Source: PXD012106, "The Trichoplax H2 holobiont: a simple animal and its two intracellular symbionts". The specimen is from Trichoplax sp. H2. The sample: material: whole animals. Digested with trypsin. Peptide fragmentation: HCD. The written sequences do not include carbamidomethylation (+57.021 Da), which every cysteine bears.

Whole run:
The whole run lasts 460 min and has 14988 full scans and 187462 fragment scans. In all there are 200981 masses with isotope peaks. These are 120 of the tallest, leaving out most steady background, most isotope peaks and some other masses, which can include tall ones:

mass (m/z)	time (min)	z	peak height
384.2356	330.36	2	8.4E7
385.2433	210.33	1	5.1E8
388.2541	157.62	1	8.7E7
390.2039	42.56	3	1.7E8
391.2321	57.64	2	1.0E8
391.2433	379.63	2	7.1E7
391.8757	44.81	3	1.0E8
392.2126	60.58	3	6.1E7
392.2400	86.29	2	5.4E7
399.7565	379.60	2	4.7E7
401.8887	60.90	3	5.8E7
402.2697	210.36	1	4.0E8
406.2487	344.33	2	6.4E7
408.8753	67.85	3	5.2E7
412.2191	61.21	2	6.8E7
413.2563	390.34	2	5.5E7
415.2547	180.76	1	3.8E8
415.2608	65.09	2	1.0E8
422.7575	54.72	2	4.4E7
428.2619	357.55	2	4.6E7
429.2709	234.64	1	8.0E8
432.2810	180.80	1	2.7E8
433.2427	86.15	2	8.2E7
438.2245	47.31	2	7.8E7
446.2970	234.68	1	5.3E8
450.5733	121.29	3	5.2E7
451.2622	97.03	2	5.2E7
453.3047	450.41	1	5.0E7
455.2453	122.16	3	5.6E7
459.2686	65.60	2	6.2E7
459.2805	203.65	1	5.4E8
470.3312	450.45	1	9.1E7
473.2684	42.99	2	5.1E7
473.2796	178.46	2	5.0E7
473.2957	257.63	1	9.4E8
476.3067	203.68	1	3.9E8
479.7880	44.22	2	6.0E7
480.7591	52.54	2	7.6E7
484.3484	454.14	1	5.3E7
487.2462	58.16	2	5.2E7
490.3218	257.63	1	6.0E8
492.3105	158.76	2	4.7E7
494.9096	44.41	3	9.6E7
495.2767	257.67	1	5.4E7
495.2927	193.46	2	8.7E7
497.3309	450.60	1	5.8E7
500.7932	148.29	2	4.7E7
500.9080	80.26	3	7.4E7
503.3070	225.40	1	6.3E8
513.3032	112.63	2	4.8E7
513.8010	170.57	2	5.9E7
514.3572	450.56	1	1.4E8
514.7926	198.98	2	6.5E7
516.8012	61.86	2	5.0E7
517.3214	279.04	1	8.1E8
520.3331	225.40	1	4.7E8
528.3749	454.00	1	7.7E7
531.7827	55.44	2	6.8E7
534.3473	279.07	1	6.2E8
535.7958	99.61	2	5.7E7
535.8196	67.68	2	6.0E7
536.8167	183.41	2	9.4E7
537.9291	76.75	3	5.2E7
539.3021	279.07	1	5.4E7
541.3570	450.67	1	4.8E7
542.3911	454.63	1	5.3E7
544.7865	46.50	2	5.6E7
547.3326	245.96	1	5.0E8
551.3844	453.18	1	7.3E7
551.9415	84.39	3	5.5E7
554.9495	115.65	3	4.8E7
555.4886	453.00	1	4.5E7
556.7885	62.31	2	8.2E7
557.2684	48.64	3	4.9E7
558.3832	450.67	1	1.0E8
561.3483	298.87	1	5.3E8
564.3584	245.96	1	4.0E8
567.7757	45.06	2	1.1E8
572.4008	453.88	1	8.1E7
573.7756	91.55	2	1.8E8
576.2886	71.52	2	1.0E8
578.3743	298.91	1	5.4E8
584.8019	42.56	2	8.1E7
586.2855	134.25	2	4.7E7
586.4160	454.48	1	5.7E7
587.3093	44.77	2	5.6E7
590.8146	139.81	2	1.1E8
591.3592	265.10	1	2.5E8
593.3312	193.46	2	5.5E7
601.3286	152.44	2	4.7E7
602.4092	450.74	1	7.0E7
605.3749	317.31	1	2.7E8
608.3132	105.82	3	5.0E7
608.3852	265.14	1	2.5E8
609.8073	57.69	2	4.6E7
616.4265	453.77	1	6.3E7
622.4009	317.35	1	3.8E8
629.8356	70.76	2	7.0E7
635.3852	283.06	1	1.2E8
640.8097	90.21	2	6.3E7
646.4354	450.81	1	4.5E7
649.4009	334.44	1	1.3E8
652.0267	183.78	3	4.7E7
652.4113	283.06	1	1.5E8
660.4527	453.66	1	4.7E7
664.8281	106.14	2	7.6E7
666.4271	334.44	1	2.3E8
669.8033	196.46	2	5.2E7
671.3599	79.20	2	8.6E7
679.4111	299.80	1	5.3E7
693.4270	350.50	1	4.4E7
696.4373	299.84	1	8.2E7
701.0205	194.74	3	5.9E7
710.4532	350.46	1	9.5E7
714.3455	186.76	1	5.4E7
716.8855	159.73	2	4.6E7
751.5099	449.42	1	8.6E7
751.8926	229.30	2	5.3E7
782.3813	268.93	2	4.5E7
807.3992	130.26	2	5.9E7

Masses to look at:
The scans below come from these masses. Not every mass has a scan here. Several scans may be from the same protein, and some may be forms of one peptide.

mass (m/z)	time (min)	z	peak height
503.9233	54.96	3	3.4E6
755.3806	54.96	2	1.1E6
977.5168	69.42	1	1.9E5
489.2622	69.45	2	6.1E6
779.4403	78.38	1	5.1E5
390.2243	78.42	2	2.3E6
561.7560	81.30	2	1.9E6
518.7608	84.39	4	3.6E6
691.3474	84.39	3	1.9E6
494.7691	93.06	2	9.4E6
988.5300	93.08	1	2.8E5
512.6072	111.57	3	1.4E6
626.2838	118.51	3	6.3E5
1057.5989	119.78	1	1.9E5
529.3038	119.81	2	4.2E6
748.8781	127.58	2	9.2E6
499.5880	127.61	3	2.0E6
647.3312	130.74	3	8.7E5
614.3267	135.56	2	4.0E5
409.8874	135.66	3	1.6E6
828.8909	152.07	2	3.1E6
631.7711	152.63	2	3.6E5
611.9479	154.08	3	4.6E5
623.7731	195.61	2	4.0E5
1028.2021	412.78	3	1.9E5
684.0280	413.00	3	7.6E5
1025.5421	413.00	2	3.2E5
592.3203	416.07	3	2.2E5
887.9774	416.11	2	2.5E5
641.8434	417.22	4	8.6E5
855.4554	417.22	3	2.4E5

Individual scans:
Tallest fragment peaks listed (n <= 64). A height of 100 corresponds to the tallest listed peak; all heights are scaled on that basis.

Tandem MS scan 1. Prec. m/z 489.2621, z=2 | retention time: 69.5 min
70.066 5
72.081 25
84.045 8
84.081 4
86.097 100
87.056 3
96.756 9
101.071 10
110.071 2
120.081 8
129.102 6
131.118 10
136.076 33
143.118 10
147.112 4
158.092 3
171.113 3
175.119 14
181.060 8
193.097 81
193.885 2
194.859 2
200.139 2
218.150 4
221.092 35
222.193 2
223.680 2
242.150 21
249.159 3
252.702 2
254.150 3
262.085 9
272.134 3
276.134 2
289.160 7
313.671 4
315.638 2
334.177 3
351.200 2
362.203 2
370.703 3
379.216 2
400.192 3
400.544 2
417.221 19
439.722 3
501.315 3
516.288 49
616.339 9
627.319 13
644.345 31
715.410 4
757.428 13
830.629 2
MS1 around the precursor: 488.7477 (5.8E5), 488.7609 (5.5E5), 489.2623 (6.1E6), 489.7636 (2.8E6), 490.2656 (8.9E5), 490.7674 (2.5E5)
Assignment: GYLQVQNR
P(correct): 0.99
Other possibilities: none
Fragment ions:
  175.119 y1
  289.160 y2
  417.221 y3
  516.288 y4
  644.345 y5
  757.428 y6
  379.216 y6++
  221.092 b2
  334.177 b3
  158.092 y1-NH3
  272.134 y2-NH3
  400.192 y3-NH3
  627.319 y5-NH3
  370.703 y6-NH3++
  193.097 a2
  242.150 int. LQ
  72.081 imm. V
  84.045 imm. Q-NH3
  86.097 imm. L/I
  87.056 imm. N
  101.071 imm. Q
  136.076 imm. Y

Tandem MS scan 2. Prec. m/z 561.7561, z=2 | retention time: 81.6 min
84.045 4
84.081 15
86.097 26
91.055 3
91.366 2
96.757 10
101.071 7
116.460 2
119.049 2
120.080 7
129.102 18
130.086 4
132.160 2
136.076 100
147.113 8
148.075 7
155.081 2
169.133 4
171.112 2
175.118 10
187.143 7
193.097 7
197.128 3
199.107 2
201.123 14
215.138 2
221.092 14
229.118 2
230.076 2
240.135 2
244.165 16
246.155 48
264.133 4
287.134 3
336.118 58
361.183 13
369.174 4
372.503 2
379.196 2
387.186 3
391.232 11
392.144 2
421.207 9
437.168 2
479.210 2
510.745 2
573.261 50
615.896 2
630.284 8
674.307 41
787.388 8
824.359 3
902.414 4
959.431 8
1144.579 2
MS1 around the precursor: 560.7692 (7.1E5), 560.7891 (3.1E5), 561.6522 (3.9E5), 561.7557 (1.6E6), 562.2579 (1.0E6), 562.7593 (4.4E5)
Assignment: YGDITPDDAR
P(correct): 0.99
Other possibilities: none
Fragment ions:
  175.118 y1
  246.155 y2
  361.183 y3
  573.261 y5
  287.134 y5++
  674.307 y6
  787.388 y7
  902.414 y8
  959.431 y9
  221.092 b2
  336.118 b3
  193.097 a2
  171.112 int. TP-CO
  187.143 int. IT-CO
  197.128 int. IT-H2O
  199.107 int. TP
  201.123 int. DI-CO
  215.138 int. IT
  229.118 int. DI
  387.186 int. GDIT
  86.097 imm. L/I
  136.076 imm. Y

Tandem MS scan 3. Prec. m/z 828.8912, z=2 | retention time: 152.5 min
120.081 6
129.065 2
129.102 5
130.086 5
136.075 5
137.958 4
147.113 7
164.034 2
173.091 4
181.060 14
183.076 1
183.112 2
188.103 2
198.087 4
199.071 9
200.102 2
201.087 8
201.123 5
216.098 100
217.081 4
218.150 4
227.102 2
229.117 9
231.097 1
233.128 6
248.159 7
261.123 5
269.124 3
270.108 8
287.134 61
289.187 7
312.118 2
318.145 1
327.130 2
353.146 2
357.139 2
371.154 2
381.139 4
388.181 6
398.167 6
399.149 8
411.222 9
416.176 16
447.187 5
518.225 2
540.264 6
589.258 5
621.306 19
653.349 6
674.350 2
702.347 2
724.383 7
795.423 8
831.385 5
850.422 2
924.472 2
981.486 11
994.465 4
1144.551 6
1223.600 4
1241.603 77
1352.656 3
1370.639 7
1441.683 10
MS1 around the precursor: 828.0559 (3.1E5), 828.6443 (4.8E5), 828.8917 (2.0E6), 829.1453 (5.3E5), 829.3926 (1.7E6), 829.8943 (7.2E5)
Assignment: SQAEPYGEAALEYTK
P(correct): 0.99
Other possibilities: none
Fragment ions:
  147.113 y1
  248.159 y2
  411.222 y3
  540.264 y4
  653.349 y5
  724.383 y6
  795.423 y7
  924.472 y8
  981.486 y9
  1144.551 y10
  1241.603 y11
  621.306 y11++
  1370.639 y12
  1441.683 y13
  216.098 b2
  287.134 b3
  416.176 b4
  129.102 y1-H2O
  130.086 y1-NH3
  1223.600 y11-H2O
  198.087 b2-H2O
  199.071 b2-NH3
  269.124 b3-H2O
  270.108 b3-NH3
  398.167 b4-H2O
  399.149 b4-NH3
  188.103 a2
  388.181 a4
  173.091 int. AE-CO
  183.076 int. AE-H2O
  200.102 int. QA
  201.087 int. AE
  227.102 int. EP
  233.128 int. PY-CO
  261.123 int. PY
  318.145 int. PYG
  447.187 int. EPYG
  518.225 int. PYGEA
  589.258 int. PYGEAA
  136.075 imm. Y

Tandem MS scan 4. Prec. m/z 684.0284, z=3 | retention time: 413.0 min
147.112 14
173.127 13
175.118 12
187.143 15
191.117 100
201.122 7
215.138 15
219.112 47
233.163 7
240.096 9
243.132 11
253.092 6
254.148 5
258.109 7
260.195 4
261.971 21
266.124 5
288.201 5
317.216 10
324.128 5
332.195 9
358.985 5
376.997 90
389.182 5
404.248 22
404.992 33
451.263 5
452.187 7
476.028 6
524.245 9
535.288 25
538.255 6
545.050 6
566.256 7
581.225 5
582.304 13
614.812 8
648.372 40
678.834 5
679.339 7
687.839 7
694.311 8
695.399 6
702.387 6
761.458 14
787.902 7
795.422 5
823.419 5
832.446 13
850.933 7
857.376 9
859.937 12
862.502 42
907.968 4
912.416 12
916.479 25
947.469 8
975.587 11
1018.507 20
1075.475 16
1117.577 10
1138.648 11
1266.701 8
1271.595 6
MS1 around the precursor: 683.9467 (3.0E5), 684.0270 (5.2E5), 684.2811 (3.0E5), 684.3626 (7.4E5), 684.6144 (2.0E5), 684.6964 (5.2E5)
Assignment: AFLEADHQYITILMSGIK
P(correct): 0.99
Other possibilities: none
Fragment ions:
  147.112 y1
  260.195 y2
  317.216 y3
  404.248 y4
  535.288 y5
  648.372 y6
  761.458 y7
  862.502 y8
  975.587 y9
  1138.648 y10
  1266.701 y11
  702.387 y12++
  795.422 y14++
  859.937 y15++
  916.479 y16++
  219.112 b2
  332.195 b3
  912.416 b8
  1075.475 b9
  850.933 y15-H2O++
  907.968 y16-NH3++
  1271.595 b11-H2O
  191.117 a2
  187.143 int. IT-CO
  215.138 int. IT
  243.132 int. LE
  253.092 int. DH
  266.124 int. HQ
  324.128 int. ADH
  389.182 int. LMSG
  452.187 int. ADHQ

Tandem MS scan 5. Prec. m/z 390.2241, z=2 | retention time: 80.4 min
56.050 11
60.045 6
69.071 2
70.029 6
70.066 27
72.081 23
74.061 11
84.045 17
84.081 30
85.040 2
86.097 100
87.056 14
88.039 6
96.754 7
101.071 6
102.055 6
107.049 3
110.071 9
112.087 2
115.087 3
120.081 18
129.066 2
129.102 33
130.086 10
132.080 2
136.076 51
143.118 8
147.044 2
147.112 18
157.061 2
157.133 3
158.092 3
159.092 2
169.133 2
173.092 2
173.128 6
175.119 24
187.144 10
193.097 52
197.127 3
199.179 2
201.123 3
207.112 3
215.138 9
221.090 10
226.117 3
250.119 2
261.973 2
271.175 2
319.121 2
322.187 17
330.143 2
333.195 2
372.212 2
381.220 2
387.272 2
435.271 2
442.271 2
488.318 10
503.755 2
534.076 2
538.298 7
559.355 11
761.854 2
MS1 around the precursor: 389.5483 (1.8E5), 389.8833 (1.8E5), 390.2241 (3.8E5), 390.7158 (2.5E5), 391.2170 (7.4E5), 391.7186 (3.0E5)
Assignment: GYATVLR
P(correct): 0.90
Other possibilities: none
Fragment ions:
  175.119 y1
  387.272 y3
  488.318 y4
  559.355 y5
  221.090 b2
  158.092 y1-NH3
  271.175 y2-NH3
  193.097 a2
  381.220 parent-H2O++
  173.092 int. AT
  173.128 int. TV-CO
  201.123 int. TV
  72.081 imm. V
  74.061 imm. T
  86.097 imm. L/I
  112.087 imm. R-NH3
  136.076 imm. Y

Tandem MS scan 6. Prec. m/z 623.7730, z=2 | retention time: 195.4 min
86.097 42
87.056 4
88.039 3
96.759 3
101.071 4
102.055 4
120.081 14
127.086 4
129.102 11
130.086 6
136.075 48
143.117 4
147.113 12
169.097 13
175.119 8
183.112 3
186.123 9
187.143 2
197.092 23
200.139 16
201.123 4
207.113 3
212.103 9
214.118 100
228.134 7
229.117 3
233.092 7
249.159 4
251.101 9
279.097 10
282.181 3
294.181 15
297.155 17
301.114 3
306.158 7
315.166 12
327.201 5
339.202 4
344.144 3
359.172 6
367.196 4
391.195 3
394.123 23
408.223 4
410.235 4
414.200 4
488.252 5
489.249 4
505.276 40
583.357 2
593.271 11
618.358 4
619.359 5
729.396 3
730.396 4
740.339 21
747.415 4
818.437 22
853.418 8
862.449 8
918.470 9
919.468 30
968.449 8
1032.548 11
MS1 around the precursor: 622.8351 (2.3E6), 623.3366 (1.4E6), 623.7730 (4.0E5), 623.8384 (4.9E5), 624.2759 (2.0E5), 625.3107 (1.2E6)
Assignment: YDDLFSAEMR
P(correct): 0.99
Other possibilities: none
Fragment ions:
  175.119 y1
  306.158 y2
  593.271 y5
  740.339 y6
  853.418 y7
  968.449 y8
  279.097 b2
  394.123 b3
  251.101 a2
  344.144 int. DDL
  86.097 imm. L/I
  88.039 imm. D
  102.055 imm. E
  120.081 imm. F
  136.075 imm. Y
Probably mixed in: VNLGDQLPNFK, charge 2, m/z 622.84; its peaks: y1 147.113, b2 214.118, y2 294.181, b3 327.201, y3 408.223, y4 505.276, y5 618.358, y8 918.470

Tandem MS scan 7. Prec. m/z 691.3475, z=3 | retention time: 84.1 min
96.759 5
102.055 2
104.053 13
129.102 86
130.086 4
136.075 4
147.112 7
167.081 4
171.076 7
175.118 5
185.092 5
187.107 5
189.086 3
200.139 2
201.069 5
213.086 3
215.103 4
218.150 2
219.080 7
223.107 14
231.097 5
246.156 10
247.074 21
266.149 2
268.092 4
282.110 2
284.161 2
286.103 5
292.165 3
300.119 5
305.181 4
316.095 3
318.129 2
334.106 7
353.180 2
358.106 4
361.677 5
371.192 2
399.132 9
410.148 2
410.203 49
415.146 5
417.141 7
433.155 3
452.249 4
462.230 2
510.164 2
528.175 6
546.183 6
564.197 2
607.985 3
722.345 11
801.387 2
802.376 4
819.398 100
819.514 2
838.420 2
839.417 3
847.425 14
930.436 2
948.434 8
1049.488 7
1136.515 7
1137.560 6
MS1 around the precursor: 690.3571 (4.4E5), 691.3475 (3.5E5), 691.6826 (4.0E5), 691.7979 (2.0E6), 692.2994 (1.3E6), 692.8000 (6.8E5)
Assignment: SYKPSVSSVNANEKEFSAK
P(correct): 0.90
Other possibilities: none
Fragment ions:
  147.112 y1
  218.150 y2
  305.181 y3
  452.249 y4
  838.420 y7
  1137.560 y10
  847.425 y16++
  607.985 y17+++
  129.102 y1-H2O
  130.086 y1-NH3
  200.139 y2-H2O
  819.398 b8-NH3
  410.203 b8-NH3++
  802.376 b15-NH3++
  223.107 a2
  266.149 int. PSV-H2O
  284.161 int. PSV
  371.192 int. PSVS
  102.055 imm. E
  136.075 imm. Y
Probably mixed in: MDSTEPPYSEAR, charge 2, m/z 691.80; its peaks: y1 175.118, y2 246.156, b2 247.074, b3 334.106, y4 462.230, b5 564.197, y6 722.345, y8 948.434, y9 1049.488, y10 1136.515

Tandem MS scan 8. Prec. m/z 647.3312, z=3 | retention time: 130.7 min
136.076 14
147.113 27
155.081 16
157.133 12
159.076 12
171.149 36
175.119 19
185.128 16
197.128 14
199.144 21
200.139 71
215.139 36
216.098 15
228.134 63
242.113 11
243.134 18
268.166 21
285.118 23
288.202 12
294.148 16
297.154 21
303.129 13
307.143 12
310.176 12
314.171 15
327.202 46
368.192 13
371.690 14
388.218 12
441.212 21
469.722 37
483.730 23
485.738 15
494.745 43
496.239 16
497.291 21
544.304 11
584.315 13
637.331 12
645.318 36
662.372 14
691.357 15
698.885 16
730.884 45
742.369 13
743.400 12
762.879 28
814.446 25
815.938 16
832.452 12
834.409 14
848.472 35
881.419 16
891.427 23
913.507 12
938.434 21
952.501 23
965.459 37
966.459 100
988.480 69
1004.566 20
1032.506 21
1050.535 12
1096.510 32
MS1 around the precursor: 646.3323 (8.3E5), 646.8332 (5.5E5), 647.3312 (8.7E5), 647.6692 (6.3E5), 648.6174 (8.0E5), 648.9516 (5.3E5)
Assignment: SDLKSNPPIPGSYSPQPR
P(correct): 0.90
Other possibilities: none
Fragment ions:
  175.119 y1
  584.315 y5
  834.409 y7
  891.427 y8
  988.480 y9
  494.745 y9++
  645.318 b6
  742.369 b7
  371.690 b7++
  952.501 b9
  485.738 y9-H2O++
  242.113 int. PGS
  268.166 int. IPG
  136.076 imm. Y
Probably mixed in: VVSAGPM[+15.9949]GYELR, charge 2, m/z 647.83; its peaks: b2 199.144, y2 288.202, y5 637.331, y7 881.419, y8 938.434, y10 1096.510

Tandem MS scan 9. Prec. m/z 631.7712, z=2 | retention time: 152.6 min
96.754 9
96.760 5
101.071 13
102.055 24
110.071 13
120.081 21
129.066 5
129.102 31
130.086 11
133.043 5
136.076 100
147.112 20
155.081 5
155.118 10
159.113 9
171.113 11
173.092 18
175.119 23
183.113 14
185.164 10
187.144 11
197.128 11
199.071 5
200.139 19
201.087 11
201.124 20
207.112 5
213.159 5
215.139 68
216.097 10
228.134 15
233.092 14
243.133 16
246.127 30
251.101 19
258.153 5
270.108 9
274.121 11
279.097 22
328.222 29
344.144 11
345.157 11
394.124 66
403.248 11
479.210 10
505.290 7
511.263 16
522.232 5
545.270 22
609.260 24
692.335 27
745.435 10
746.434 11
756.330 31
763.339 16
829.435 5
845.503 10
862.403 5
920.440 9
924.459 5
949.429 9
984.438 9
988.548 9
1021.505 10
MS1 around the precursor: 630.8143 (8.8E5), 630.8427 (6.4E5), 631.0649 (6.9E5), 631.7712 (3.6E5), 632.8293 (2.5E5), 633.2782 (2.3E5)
Relative to scan 6, the neutral mass is about 16.00 Da heavier. The peaks in common include scan 6's b2, b3 and y1. Moved by the same mass: that scan's y5 to 609.260, y6 to 756.330, y8 to 984.438.
Assignment: YDDLFSAEM[+15.9949]R
P(correct): 0.99
Other possibilities: none
Fragment ions:
  175.119 y1
  522.232 y4
  609.260 y5
  756.330 y6
  984.438 y8
  279.097 b2
  394.124 b3
  258.153 y2-CH4SO
  692.335 y6-CH4SO
  920.440 y8-CH4SO
  251.101 a2
  344.144 int. DDL
  102.055 imm. E
  120.081 imm. F
  136.076 imm. Y

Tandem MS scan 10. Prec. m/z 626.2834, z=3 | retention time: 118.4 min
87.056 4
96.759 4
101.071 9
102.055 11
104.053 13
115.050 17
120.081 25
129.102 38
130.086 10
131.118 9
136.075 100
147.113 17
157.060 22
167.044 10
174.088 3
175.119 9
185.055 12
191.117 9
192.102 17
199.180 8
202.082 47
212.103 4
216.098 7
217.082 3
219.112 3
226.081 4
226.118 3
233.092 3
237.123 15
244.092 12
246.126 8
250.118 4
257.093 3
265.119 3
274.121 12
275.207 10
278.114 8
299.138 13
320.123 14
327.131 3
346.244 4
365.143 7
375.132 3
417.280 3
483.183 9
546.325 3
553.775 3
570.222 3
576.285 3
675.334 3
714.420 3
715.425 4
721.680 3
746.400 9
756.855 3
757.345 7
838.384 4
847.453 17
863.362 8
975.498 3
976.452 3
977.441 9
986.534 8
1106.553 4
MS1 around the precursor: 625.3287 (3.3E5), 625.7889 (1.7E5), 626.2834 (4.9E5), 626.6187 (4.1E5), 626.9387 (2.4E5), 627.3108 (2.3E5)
Assignment: SNYYNEMQTAEEAAKK
P(correct): 0.99
Other possibilities: none
Fragment ions:
  147.113 y1
  275.207 y2
  346.244 y3
  417.280 y4
  546.325 y5
  746.400 y7
  847.453 y8
  975.498 y9
  1106.553 y10
  553.775 y10++
  756.855 y13++
  838.384 y14++
  202.082 b2
  365.143 b3
  129.102 y1-H2O
  130.086 y1-NH3
  185.055 b2-NH3
  174.088 a2
  216.098 int. NE-CO
  226.081 int. NE-H2O
  244.092 int. NE
  250.118 int. NY-CO
  278.114 int. NY
  299.138 int. YY-CO
  327.131 int. YY
  375.132 int. NEM
  570.222 int. YYNE
  87.056 imm. N
  101.071 imm. Q
  102.055 imm. E
  104.053 imm. M
  136.075 imm. Y

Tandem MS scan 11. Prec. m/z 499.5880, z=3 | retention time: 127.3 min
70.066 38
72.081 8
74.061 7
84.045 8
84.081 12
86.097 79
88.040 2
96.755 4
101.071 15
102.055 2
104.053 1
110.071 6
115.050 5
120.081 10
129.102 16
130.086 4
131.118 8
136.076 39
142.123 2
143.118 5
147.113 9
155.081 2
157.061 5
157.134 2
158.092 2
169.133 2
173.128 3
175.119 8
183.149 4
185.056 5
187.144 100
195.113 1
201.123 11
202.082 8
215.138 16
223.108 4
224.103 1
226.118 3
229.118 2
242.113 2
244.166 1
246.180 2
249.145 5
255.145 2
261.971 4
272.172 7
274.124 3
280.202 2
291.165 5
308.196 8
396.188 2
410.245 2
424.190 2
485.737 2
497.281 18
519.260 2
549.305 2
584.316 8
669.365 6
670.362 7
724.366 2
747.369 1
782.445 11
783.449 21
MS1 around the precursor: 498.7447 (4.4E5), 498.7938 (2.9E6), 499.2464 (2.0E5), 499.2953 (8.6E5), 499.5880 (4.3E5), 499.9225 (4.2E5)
Against scan 8, this peptide measures about 443.23 Da lighter. Shared peaks include that scan's y1 and y5. Shifted by that mass: scan 8's b6 to 202.082 (b2 here).
Assignment: SNPPIPGSYSPQPR
P(correct): 0.99
Other possibilities: none
Fragment ions:
  175.119 y1
  272.172 y2
  497.281 y4
  249.145 y4++
  584.316 y5
  202.082 b2
  396.188 b4
  158.092 y1-NH3
  255.145 y2-NH3
  485.737 y9-H2O++
  185.056 b2-NH3
  224.103 int. PGS-H2O
  242.113 int. PGS
  308.196 int. PPI
  549.305 int. PPIPGS
  70.066 imm. P
  84.045 imm. Q-NH3
  86.097 imm. L/I
  101.071 imm. Q
  136.076 imm. Y

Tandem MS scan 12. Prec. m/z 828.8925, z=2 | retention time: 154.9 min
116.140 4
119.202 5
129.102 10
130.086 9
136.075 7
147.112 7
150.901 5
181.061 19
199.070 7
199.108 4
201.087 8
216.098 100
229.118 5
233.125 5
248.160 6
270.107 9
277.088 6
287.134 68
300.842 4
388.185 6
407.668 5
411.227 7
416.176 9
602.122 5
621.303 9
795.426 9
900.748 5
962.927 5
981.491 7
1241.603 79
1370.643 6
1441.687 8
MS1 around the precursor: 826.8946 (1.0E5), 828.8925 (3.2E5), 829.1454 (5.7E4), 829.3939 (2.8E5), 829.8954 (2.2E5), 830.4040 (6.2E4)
The same precursor as scan 3, but 2 min later. Shared peaks include scan 3's y2, y3, y7, y9, y11, y11++, y12 and y13.
Assignment: SQAEPYGEAALEYTK
P(correct): 0.99
Other possibilities: none
Fragment ions:
  147.112 y1
  248.160 y2
  411.227 y3
  795.426 y7
  981.491 y9
  1241.603 y11
  621.303 y11++
  1370.643 y12
  1441.687 y13
  216.098 b2
  287.134 b3
  416.176 b4
  129.102 y1-H2O
  130.086 y1-NH3
  199.070 b2-NH3
  270.107 b3-NH3
  388.185 a4
  201.087 int. AE
  136.075 imm. Y

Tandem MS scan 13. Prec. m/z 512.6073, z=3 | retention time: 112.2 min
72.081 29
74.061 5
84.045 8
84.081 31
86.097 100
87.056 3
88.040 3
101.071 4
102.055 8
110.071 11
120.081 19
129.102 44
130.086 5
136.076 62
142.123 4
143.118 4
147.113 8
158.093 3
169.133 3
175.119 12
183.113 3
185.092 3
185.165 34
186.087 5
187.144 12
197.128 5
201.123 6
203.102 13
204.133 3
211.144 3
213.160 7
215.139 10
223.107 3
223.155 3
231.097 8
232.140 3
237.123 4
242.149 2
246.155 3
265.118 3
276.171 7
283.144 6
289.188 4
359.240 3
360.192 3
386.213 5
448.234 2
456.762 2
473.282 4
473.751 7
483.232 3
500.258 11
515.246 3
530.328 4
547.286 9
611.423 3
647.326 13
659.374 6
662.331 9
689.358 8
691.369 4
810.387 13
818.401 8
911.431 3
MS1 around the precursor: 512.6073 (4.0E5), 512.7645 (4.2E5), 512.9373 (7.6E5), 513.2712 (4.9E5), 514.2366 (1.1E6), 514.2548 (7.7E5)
Assignment: LVTEFKESENIAR
P(correct): 0.99
Other possibilities: none
Fragment ions:
  175.119 y1
  246.155 y2
  359.240 y3
  473.282 y4
  689.358 y6
  818.401 y7
  473.751 y8++
  547.286 y9++
  662.331 y11++
  213.160 b2
  158.093 y1-NH3
  185.165 a2
  72.081 imm. V
  74.061 imm. T
  84.045 imm. E-H2O
  84.081 imm. K-NH3
  86.097 imm. L/I
  87.056 imm. N
  102.055 imm. E
  120.081 imm. F
Probably mixed in: LTYFNGPGR, charge 2, m/z 512.76; its peaks: b2 215.139, y2 232.140, y4 386.213, y5 500.258, y6 647.326, y7 810.387

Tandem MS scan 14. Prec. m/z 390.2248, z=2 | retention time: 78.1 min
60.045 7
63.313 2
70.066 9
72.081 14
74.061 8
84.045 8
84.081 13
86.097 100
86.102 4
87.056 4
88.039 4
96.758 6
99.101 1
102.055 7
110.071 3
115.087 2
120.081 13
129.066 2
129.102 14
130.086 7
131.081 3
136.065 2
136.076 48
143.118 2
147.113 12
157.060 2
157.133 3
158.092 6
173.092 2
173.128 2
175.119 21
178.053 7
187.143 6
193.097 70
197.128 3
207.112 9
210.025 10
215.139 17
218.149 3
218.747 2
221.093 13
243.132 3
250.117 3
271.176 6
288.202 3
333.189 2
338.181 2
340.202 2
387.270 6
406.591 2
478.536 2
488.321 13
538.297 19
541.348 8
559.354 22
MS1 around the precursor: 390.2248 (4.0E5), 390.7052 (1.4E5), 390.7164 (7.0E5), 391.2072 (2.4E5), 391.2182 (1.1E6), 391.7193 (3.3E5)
The same precursor as scan 5, but 2 min earlier. Recurring here: that scan's b2, y1, y3, y4 and y5.
Assignment: GYATVLR
P(correct): 0.99
Other possibilities: none
Fragment ions:
  175.119 y1
  288.202 y2
  387.270 y3
  488.321 y4
  559.354 y5
  221.093 b2
  158.092 y1-NH3
  271.176 y2-NH3
  541.348 y5-H2O
  193.097 a2
  173.092 int. AT
  72.081 imm. V
  74.061 imm. T
  86.097 imm. L/I
  136.076 imm. Y

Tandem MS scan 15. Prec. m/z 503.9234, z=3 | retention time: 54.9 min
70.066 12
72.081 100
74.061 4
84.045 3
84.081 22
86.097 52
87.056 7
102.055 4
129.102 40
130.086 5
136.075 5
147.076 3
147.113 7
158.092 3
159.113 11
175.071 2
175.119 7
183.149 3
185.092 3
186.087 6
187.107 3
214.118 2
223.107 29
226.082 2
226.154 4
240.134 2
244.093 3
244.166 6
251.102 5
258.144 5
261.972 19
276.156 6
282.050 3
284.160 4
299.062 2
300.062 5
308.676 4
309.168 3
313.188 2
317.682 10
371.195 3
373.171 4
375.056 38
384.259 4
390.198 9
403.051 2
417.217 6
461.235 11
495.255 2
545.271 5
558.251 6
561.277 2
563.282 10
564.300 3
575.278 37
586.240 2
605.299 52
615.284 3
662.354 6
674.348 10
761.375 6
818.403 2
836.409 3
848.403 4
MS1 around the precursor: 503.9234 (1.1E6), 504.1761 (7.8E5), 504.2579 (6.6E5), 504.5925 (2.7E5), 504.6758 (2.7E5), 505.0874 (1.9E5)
Relative to scan 7, the neutral mass is about 562.27 Da lighter. Shared peaks include that scan's y1. Moved by the same mass: scan 7's y7 to 276.156 (y2 here), y10 to 575.278 (y5 here).
Assignment: SYKPSVSSVNANEK
P(correct): 0.99
Other possibilities: none
Fragment ions:
  147.113 y1
  74.061 y1++
  276.156 y2
  390.198 y3
  461.235 y4
  575.278 y5
  674.348 y6
  761.375 y7
  848.403 y8
  251.102 b2
  563.282 b5
  662.354 b6
  836.409 b8
  129.102 y1-H2O
  130.086 y1-NH3
  258.144 y2-H2O
  373.171 y3-NH3
  558.251 y5-NH3
  545.271 b5-H2O
  818.403 b8-H2O
  223.107 a2
  147.076 int. SS-CO
  158.092 int. NA-CO
  159.113 int. SV-CO
  175.071 int. SS
  185.092 int. PS
  186.087 int. NA
  187.107 int. SV
  214.118 int. VN
  226.082 int. NE-H2O
  226.154 int. KP
  244.093 int. NE
  284.160 int. PSV
  313.188 int. KPS
  371.195 int. PSVS
  70.066 imm. P
  72.081 imm. V
  84.045 imm. E-H2O
  84.081 imm. K-NH3
  87.056 imm. N
  102.055 imm. E
  136.075 imm. Y

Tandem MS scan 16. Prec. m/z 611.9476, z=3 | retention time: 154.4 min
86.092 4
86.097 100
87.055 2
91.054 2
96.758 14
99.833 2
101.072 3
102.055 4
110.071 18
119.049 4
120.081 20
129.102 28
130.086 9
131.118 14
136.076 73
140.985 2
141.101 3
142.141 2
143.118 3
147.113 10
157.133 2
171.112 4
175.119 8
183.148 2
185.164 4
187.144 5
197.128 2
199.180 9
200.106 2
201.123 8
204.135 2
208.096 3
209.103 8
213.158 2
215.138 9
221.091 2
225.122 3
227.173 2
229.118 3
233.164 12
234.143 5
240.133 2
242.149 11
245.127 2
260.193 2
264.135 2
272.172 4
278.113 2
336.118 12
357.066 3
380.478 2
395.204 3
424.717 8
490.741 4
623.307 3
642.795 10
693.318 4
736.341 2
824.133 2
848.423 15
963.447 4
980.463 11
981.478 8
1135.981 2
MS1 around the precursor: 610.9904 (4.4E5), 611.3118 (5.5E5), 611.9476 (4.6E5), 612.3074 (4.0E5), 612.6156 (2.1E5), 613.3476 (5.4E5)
Relative to scan 2, this peptide measures about 711.32 Da heavier. Recurring here: that scan's b2 and b3. Moved by the same mass, divided by the ion's charge: that scan's y5++ to 642.795 (y11++ here).
Assignment: YGDITPDDAREFGYSK
P(correct): 0.80
Other possibilities: none
Fragment ions:
  147.113 y1
  234.143 y2
  642.795 y11++
  693.318 y12++
  221.091 b2
  336.118 b3
  129.102 y1-H2O
  130.086 y1-NH3
  187.144 int. IT-CO
  197.128 int. IT-H2O
  201.123 int. DI-CO
  215.138 int. IT
  229.118 int. DI
  86.097 imm. L/I
  102.055 imm. E
  120.081 imm. F
  136.076 imm. Y

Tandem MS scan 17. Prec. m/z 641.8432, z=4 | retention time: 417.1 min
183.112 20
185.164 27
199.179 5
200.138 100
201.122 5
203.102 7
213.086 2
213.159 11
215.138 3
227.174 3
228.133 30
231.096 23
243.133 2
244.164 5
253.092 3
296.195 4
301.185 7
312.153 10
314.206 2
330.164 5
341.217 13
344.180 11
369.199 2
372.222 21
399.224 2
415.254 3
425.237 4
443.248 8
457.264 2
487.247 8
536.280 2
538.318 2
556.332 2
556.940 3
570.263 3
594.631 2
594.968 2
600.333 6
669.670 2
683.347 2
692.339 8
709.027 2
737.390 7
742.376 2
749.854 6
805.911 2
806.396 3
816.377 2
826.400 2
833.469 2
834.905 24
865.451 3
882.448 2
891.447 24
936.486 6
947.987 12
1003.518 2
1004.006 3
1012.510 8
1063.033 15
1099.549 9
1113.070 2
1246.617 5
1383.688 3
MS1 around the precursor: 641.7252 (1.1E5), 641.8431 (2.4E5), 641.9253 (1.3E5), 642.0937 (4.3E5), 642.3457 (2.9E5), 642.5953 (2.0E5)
Assignment: NIIVTEILGIDHFYAQHIDAGPK
P(correct): 0.99
Other possibilities: none
Fragment ions:
  244.164 y2
  301.185 y3
  372.222 y4
  487.247 y5
  600.333 y6
  737.390 y7
  369.199 y7++
  865.451 y8
  936.486 y9
  1099.549 y10
  1246.617 y11
  692.339 y12++
  749.854 y13++
  806.396 y14++
  834.905 y15++
  556.940 y15+++
  891.447 y16++
  594.631 y16+++
  947.987 y17++
  1012.510 y18++
  1063.033 y19++
  709.027 y19+++
  228.133 b2
  341.217 b3
  826.400 y15-NH3++
  882.448 y16-H2O++
  200.138 a2
  183.112 int. VT-H2O
  185.164 int. IV-CO
  199.179 int. II-CO
  201.122 int. VT
  203.102 int. TE-CO
  213.086 int. TE-H2O
  213.159 int. IV
  215.138 int. EI-CO
  227.174 int. II
  231.096 int. TE
  243.133 int. EI
  253.092 int. DH
  296.195 int. IVT-H2O
  312.153 int. VTE-H2O
  314.206 int. IVT
  330.164 int. VTE
  344.180 int. TEI
  399.224 int. LGID
  443.248 int. IVTE
  457.264 int. TEIL
  594.968 y16+++ isotope

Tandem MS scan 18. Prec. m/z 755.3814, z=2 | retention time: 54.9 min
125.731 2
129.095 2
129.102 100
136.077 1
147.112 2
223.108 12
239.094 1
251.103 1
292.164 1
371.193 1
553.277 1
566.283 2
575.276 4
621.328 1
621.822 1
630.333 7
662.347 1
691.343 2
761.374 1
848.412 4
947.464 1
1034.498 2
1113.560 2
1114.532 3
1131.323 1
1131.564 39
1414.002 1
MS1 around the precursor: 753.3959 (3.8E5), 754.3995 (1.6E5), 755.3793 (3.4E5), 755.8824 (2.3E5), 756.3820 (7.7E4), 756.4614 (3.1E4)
Same neutral mass as scan 15, at another charge and at about the same time. Recurring here: scan 15's b2, b6, y1, y5, y7 and y8.
Assignment: SYKPSVSSVNANEK
P(correct): 0.99
Other possibilities: none
Fragment ions:
  147.112 y1
  575.276 y5
  761.374 y7
  848.412 y8
  947.464 y9
  1034.498 y10
  1131.564 y11
  566.283 y11++
  630.333 y12++
  251.103 b2
  662.347 b6
  129.102 y1-H2O
  1113.560 y11-H2O
  1114.532 y11-NH3
  621.328 y12-H2O++
  621.822 y12-NH3++
  223.108 a2
  292.164 int. YK
  371.193 int. PSVS
  136.077 imm. Y

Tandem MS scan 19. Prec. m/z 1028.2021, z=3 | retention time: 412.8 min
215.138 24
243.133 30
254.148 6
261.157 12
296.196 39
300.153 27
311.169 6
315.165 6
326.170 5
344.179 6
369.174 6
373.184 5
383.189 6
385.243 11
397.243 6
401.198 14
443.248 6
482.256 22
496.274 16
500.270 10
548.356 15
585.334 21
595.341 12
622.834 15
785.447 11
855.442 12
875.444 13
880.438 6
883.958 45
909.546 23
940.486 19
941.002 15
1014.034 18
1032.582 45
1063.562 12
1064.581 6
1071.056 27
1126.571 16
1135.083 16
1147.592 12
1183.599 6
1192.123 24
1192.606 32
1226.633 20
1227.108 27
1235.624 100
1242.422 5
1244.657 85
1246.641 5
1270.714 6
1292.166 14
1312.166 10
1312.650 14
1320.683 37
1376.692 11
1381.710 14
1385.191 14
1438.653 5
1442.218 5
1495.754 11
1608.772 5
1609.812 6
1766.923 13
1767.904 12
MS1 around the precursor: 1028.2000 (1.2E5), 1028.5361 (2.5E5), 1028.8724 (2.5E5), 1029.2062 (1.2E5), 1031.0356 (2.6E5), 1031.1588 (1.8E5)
Assignment: VTLEGISNQNFIGTINHPN[+0.9840]GNIAEFLLR
P(correct): 0.98
Other possibilities: none
Fragment ions:
  548.356 y4
  1032.582 y9
  1147.592 y10
  1244.657 y11
  622.834 y11++
  1381.710 y12
  1495.754 y13
  855.442 y15++
  1766.923 y16
  883.958 y16++
  940.486 y17++
  1014.034 y18++
  1071.056 y19++
  1135.083 y20++
  1192.123 y21++
  1235.624 y22++
  1292.166 y23++
  1320.683 y24++
  1385.191 y25++
  443.248 b4
  500.270 b5
  1226.633 y11-H2O
  875.444 y16-NH3++
  1126.571 y20-NH3++
  1183.599 y21-NH3++
  1227.108 y22-NH3++
  1312.166 y24-NH3++
  1376.692 y25-NH3++
  296.196 b3-H2O
  482.256 b5-H2O
  595.341 b6-H2O
  215.138 int. TL
  243.133 int. LE
  261.157 int. FI
  300.153 int. LEG
  315.165 int. ISN
  326.170 int. TLE-H2O
  344.179 int. TLE
  385.243 int. IGTI
  401.198 int. TLEG

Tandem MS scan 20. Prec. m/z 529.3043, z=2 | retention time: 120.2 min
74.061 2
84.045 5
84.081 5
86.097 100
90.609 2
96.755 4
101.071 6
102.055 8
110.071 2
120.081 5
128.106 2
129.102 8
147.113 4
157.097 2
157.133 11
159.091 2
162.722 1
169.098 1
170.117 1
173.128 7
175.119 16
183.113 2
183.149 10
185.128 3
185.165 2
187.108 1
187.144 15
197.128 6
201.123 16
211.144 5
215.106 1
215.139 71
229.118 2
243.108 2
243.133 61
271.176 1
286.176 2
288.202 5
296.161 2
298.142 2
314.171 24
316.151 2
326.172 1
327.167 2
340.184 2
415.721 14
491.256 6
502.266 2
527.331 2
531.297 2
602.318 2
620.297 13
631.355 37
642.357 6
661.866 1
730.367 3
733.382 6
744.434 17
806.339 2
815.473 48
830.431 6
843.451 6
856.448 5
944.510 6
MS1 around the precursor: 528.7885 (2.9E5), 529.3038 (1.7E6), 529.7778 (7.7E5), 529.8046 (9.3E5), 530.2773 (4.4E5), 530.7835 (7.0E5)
Assignment: LEALTNQLR
P(correct): 0.99
Other possibilities: none
Fragment ions:
  175.119 y1
  288.202 y2
  631.355 y5
  744.434 y6
  815.473 y7
  944.510 y8
  243.133 b2
  314.171 b3
  271.176 y2-NH3
  296.161 b3-H2O
  215.139 a2
  286.176 a3
  157.133 int. AL-CO
  185.128 int. AL
  243.108 int. NQ
  74.061 imm. T
  84.045 imm. E-H2O
  86.097 imm. L/I
  101.071 imm. Q
  102.055 imm. E

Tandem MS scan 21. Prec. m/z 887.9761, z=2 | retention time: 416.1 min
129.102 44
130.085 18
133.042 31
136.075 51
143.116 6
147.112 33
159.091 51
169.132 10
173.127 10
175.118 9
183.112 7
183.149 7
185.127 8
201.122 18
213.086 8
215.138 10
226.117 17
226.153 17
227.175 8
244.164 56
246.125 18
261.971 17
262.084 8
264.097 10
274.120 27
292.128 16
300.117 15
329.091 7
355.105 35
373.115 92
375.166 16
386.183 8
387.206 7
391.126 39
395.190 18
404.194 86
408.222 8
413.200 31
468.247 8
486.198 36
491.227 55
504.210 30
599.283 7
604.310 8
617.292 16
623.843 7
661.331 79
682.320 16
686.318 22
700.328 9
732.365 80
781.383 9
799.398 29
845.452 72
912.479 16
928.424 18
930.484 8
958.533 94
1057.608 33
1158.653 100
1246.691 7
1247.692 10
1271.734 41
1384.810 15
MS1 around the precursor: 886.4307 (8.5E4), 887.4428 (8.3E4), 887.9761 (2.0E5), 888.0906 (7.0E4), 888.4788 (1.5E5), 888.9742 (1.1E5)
Assignment: ETCLITVLLAGISCPK
P(correct): 0.99
Other possibilities: none
Fragment ions:
  147.112 y1
  244.164 y2
  404.194 y3
  491.227 y4
  604.310 y5
  661.331 y6
  732.365 y7
  845.452 y8
  958.533 y9
  1057.608 y10
  1158.653 y11
  1271.734 y12
  1384.810 y13
  391.126 b3
  504.210 b4
  617.292 b5
  930.484 b8
  129.102 y1-H2O
  130.085 y1-NH3
  226.153 y2-H2O
  386.183 y3-H2O
  213.086 b2-H2O
  373.115 b3-H2O
  486.198 b4-H2O
  599.283 b5-H2O
  700.328 b6-H2O
  799.398 b7-H2O
  912.479 b8-H2O
  173.127 int. TV-CO
  183.112 int. TV-H2O
  185.127 int. LA
  201.122 int. TV
  215.138 int. IT
  227.175 int. LI
  246.125 int. CL-CO
  262.084 int. TC
  274.120 int. CL
  375.166 int. TCL
  387.206 int. CLI
  133.042 imm. C(cam)

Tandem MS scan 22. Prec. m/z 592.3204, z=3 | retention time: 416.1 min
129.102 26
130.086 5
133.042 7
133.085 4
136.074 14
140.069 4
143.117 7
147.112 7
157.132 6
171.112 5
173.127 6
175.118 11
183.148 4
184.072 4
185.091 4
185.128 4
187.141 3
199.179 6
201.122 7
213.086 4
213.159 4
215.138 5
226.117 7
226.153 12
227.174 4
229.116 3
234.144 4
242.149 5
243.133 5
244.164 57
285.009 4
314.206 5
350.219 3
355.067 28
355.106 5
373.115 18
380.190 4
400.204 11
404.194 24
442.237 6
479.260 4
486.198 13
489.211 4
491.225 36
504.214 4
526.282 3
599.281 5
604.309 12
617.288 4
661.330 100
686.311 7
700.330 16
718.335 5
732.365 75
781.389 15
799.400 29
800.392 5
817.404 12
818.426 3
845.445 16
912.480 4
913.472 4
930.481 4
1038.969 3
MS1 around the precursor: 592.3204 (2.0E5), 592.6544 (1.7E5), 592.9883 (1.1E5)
The same neutral mass as scan 21, in a different charge state and at about the same time. The peaks in common include scan 21's y1, y2, y3, y4, y5, y6, y7 and y8.
Assignment: ETCLITVLLAGISCPK
P(correct): 0.99
Other possibilities: none
Fragment ions:
  147.112 y1
  244.164 y2
  404.194 y3
  491.225 y4
  604.309 y5
  661.330 y6
  732.365 y7
  845.445 y8
  504.214 b4
  617.288 b5
  718.335 b6
  817.404 b7
  930.481 b8
  129.102 y1-H2O
  130.086 y1-NH3
  226.153 y2-H2O
  213.086 b2-H2O
  373.115 b3-H2O
  486.198 b4-H2O
  599.281 b5-H2O
  700.330 b6-H2O
  799.400 b7-H2O
  912.480 b8-H2O
  143.117 int. GI-CO
  157.132 int. LA-CO
  171.112 int. GI
  173.127 int. TV-CO
  185.128 int. LA
  187.141 int. IT-CO
  199.179 int. LI-CO
  201.122 int. TV
  213.159 int. VL
  215.138 int. IT
  227.174 int. LI
  242.149 int. LAG
  314.206 int. ITV
  133.042 imm. C(cam)

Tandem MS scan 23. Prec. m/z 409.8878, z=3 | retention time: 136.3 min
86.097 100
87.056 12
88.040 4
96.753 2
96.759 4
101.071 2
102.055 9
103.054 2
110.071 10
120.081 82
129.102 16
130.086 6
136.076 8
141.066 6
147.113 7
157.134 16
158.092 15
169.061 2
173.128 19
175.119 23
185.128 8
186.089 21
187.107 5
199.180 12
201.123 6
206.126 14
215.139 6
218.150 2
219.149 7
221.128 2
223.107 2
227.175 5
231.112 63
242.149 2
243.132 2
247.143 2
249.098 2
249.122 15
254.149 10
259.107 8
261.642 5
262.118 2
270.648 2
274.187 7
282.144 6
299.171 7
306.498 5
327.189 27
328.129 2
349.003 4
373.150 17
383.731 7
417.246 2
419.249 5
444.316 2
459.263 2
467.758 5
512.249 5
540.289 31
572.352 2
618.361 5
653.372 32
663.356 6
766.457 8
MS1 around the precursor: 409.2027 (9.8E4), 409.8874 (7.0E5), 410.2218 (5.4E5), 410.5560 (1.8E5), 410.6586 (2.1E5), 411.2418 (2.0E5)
Assignment: EFNAIIEHVR
P(correct): 0.99
Other possibilities: none
Fragment ions:
  175.119 y1
  274.187 y2
  206.126 y3++
  540.289 y4
  270.648 y4++
  653.372 y5
  327.189 y5++
  766.457 y6
  383.731 y6++
  419.249 y7++
  158.092 y1-NH3
  261.642 y4-H2O++
  467.758 y8-NH3++
  259.107 b2-H2O
  373.150 b3-H2O
  102.055 a1
  249.122 a2
  157.134 int. AI-CO
  185.128 int. AI
  186.089 int. NA
  199.180 int. II-CO
  215.139 int. IE-CO
  227.175 int. II
  243.132 int. IE
  262.118 int. FN
  299.171 int. NAI
  86.097 imm. L/I
  87.056 imm. N
  110.071 imm. H
  120.081 imm. F

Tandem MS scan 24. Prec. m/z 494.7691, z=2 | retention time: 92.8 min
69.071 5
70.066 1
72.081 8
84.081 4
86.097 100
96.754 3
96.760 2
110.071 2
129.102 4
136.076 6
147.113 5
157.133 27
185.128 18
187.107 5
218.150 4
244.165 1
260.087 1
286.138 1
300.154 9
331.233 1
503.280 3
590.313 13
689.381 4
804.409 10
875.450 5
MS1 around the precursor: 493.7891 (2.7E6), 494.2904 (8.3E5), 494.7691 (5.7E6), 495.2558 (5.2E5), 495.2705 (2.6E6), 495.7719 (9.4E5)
Assignment: IADVSGDLAK
P(correct): 0.99
Other possibilities: none
Fragment ions:
  147.113 y1
  218.150 y2
  331.233 y3
  503.280 y5
  590.313 y6
  689.381 y7
  804.409 y8
  875.450 y9
  185.128 b2
  300.154 b3
  129.102 y1-H2O
  157.133 a2
  187.107 int. VS
  260.087 int. SGD
  286.138 int. ADV
  72.081 imm. V
  84.081 imm. K-NH3
  86.097 imm. L/I

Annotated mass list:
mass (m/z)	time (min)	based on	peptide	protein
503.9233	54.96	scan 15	SYKPSVSSVNANEK	Staphylococcal nuclease domain-containing protein 1 (B3RRQ5)
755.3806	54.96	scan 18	SYKPSVSSVNANEK	Staphylococcal nuclease domain-containing protein 1 (B3RRQ5)
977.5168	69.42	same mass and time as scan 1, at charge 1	GYLQVQNR	Staphylococcal nuclease domain-containing protein 1 (B3RRQ5)
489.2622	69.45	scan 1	GYLQVQNR	Staphylococcal nuclease domain-containing protein 1 (B3RRQ5)
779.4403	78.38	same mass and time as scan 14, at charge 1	GYATVLR	Staphylococcal nuclease domain-containing protein 1 (B3RRQ5)
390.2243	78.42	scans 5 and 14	GYATVLR	Staphylococcal nuclease domain-containing protein 1 (B3RRQ5)
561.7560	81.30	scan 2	YGDITPDDAR	Staphylococcal nuclease domain-containing protein 1 (B3RRQ5)
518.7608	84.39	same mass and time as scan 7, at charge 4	SYKPSVSSVNANEKEFSAK	Staphylococcal nuclease domain-containing protein 1 (B3RRQ5)
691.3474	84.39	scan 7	SYKPSVSSVNANEKEFSAK	Staphylococcal nuclease domain-containing protein 1 (B3RRQ5)
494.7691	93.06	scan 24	IADVSGDLAK	Staphylococcal nuclease domain-containing protein 1 (B3RRQ5)
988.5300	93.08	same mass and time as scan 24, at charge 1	IADVSGDLAK	Staphylococcal nuclease domain-containing protein 1 (B3RRQ5)
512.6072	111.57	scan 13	LVTEFKESENIAR	Staphylococcal nuclease domain-containing protein 1 (B3RRQ5)
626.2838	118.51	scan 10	SNYYNEMQTAEEAAKK	Staphylococcal nuclease domain-containing protein 1 (B3RRQ5)
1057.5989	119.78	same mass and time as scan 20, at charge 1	LEALTNQLR	Staphylococcal nuclease domain-containing protein 1 (B3RRQ5)
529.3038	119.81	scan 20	LEALTNQLR	Staphylococcal nuclease domain-containing protein 1 (B3RRQ5)
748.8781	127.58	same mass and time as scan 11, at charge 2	SNPPIPGSYSPQPR	Staphylococcal nuclease domain-containing protein 1 (B3RRQ5)
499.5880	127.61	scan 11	SNPPIPGSYSPQPR	Staphylococcal nuclease domain-containing protein 1 (B3RRQ5)
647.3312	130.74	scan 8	SDLKSNPPIPGSYSPQPR	Staphylococcal nuclease domain-containing protein 1 (B3RRQ5)
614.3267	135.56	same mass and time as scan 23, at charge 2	EFNAIIEHVR	Staphylococcal nuclease domain-containing protein 1 (B3RRQ5)
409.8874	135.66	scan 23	EFNAIIEHVR	Staphylococcal nuclease domain-containing protein 1 (B3RRQ5)
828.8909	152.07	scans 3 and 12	SQAEPYGEAALEYTK	Staphylococcal nuclease domain-containing protein 1 (B3RRQ5)
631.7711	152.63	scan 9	YDDLFSAEM[+15.9949]R	Staphylococcal nuclease domain-containing protein 1 (B3RRQ5)
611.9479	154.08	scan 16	YGDITPDDAREFGYSK (uncertain)	Staphylococcal nuclease domain-containing protein 1 (B3RRQ5), if the peptide is right
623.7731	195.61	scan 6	YDDLFSAEMR	Staphylococcal nuclease domain-containing protein 1 (B3RRQ5)
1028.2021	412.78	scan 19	VTLEGISNQNFIGTINHPN[+0.9840]GNIAEFLLR	Staphylococcal nuclease domain-containing protein 1 (B3RRQ5)
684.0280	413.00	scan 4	AFLEADHQYITILMSGIK	Staphylococcal nuclease domain-containing protein 1 (B3RRQ5)
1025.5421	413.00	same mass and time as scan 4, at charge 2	AFLEADHQYITILMSGIK	Staphylococcal nuclease domain-containing protein 1 (B3RRQ5)
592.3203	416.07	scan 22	ETCLITVLLAGISCPK	Staphylococcal nuclease domain-containing protein 1 (B3RRQ5)
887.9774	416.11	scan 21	ETCLITVLLAGISCPK	Staphylococcal nuclease domain-containing protein 1 (B3RRQ5)
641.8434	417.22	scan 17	NIIVTEILGIDHFYAQHIDAGPK	Staphylococcal nuclease domain-containing protein 1 (B3RRQ5)
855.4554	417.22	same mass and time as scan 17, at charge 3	NIIVTEILGIDHFYAQHIDAGPK	Staphylococcal nuclease domain-containing protein 1 (B3RRQ5)

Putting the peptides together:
- Scans 1, 2, 3, 4, 5, 6, 7, 8, 9, 10, 11, 12, 13, 14, 15, 17, 18, 19, 20, 21, 22, 23 and 24: 18 peptides of Staphylococcal nuclease domain-containing protein 1 (TRIADDRAFT_49990, B3RRQ5, Trichoplax adhaerens). These scans cover residues 176-185, 192-209, 225-252, 290-308, 349-355, 367-376, 395-404, 438-453, 459-473, 524-539, 574-623, 742-749, 757-769 and 778-787 of its 793 residues. Scan 16 may belong here too.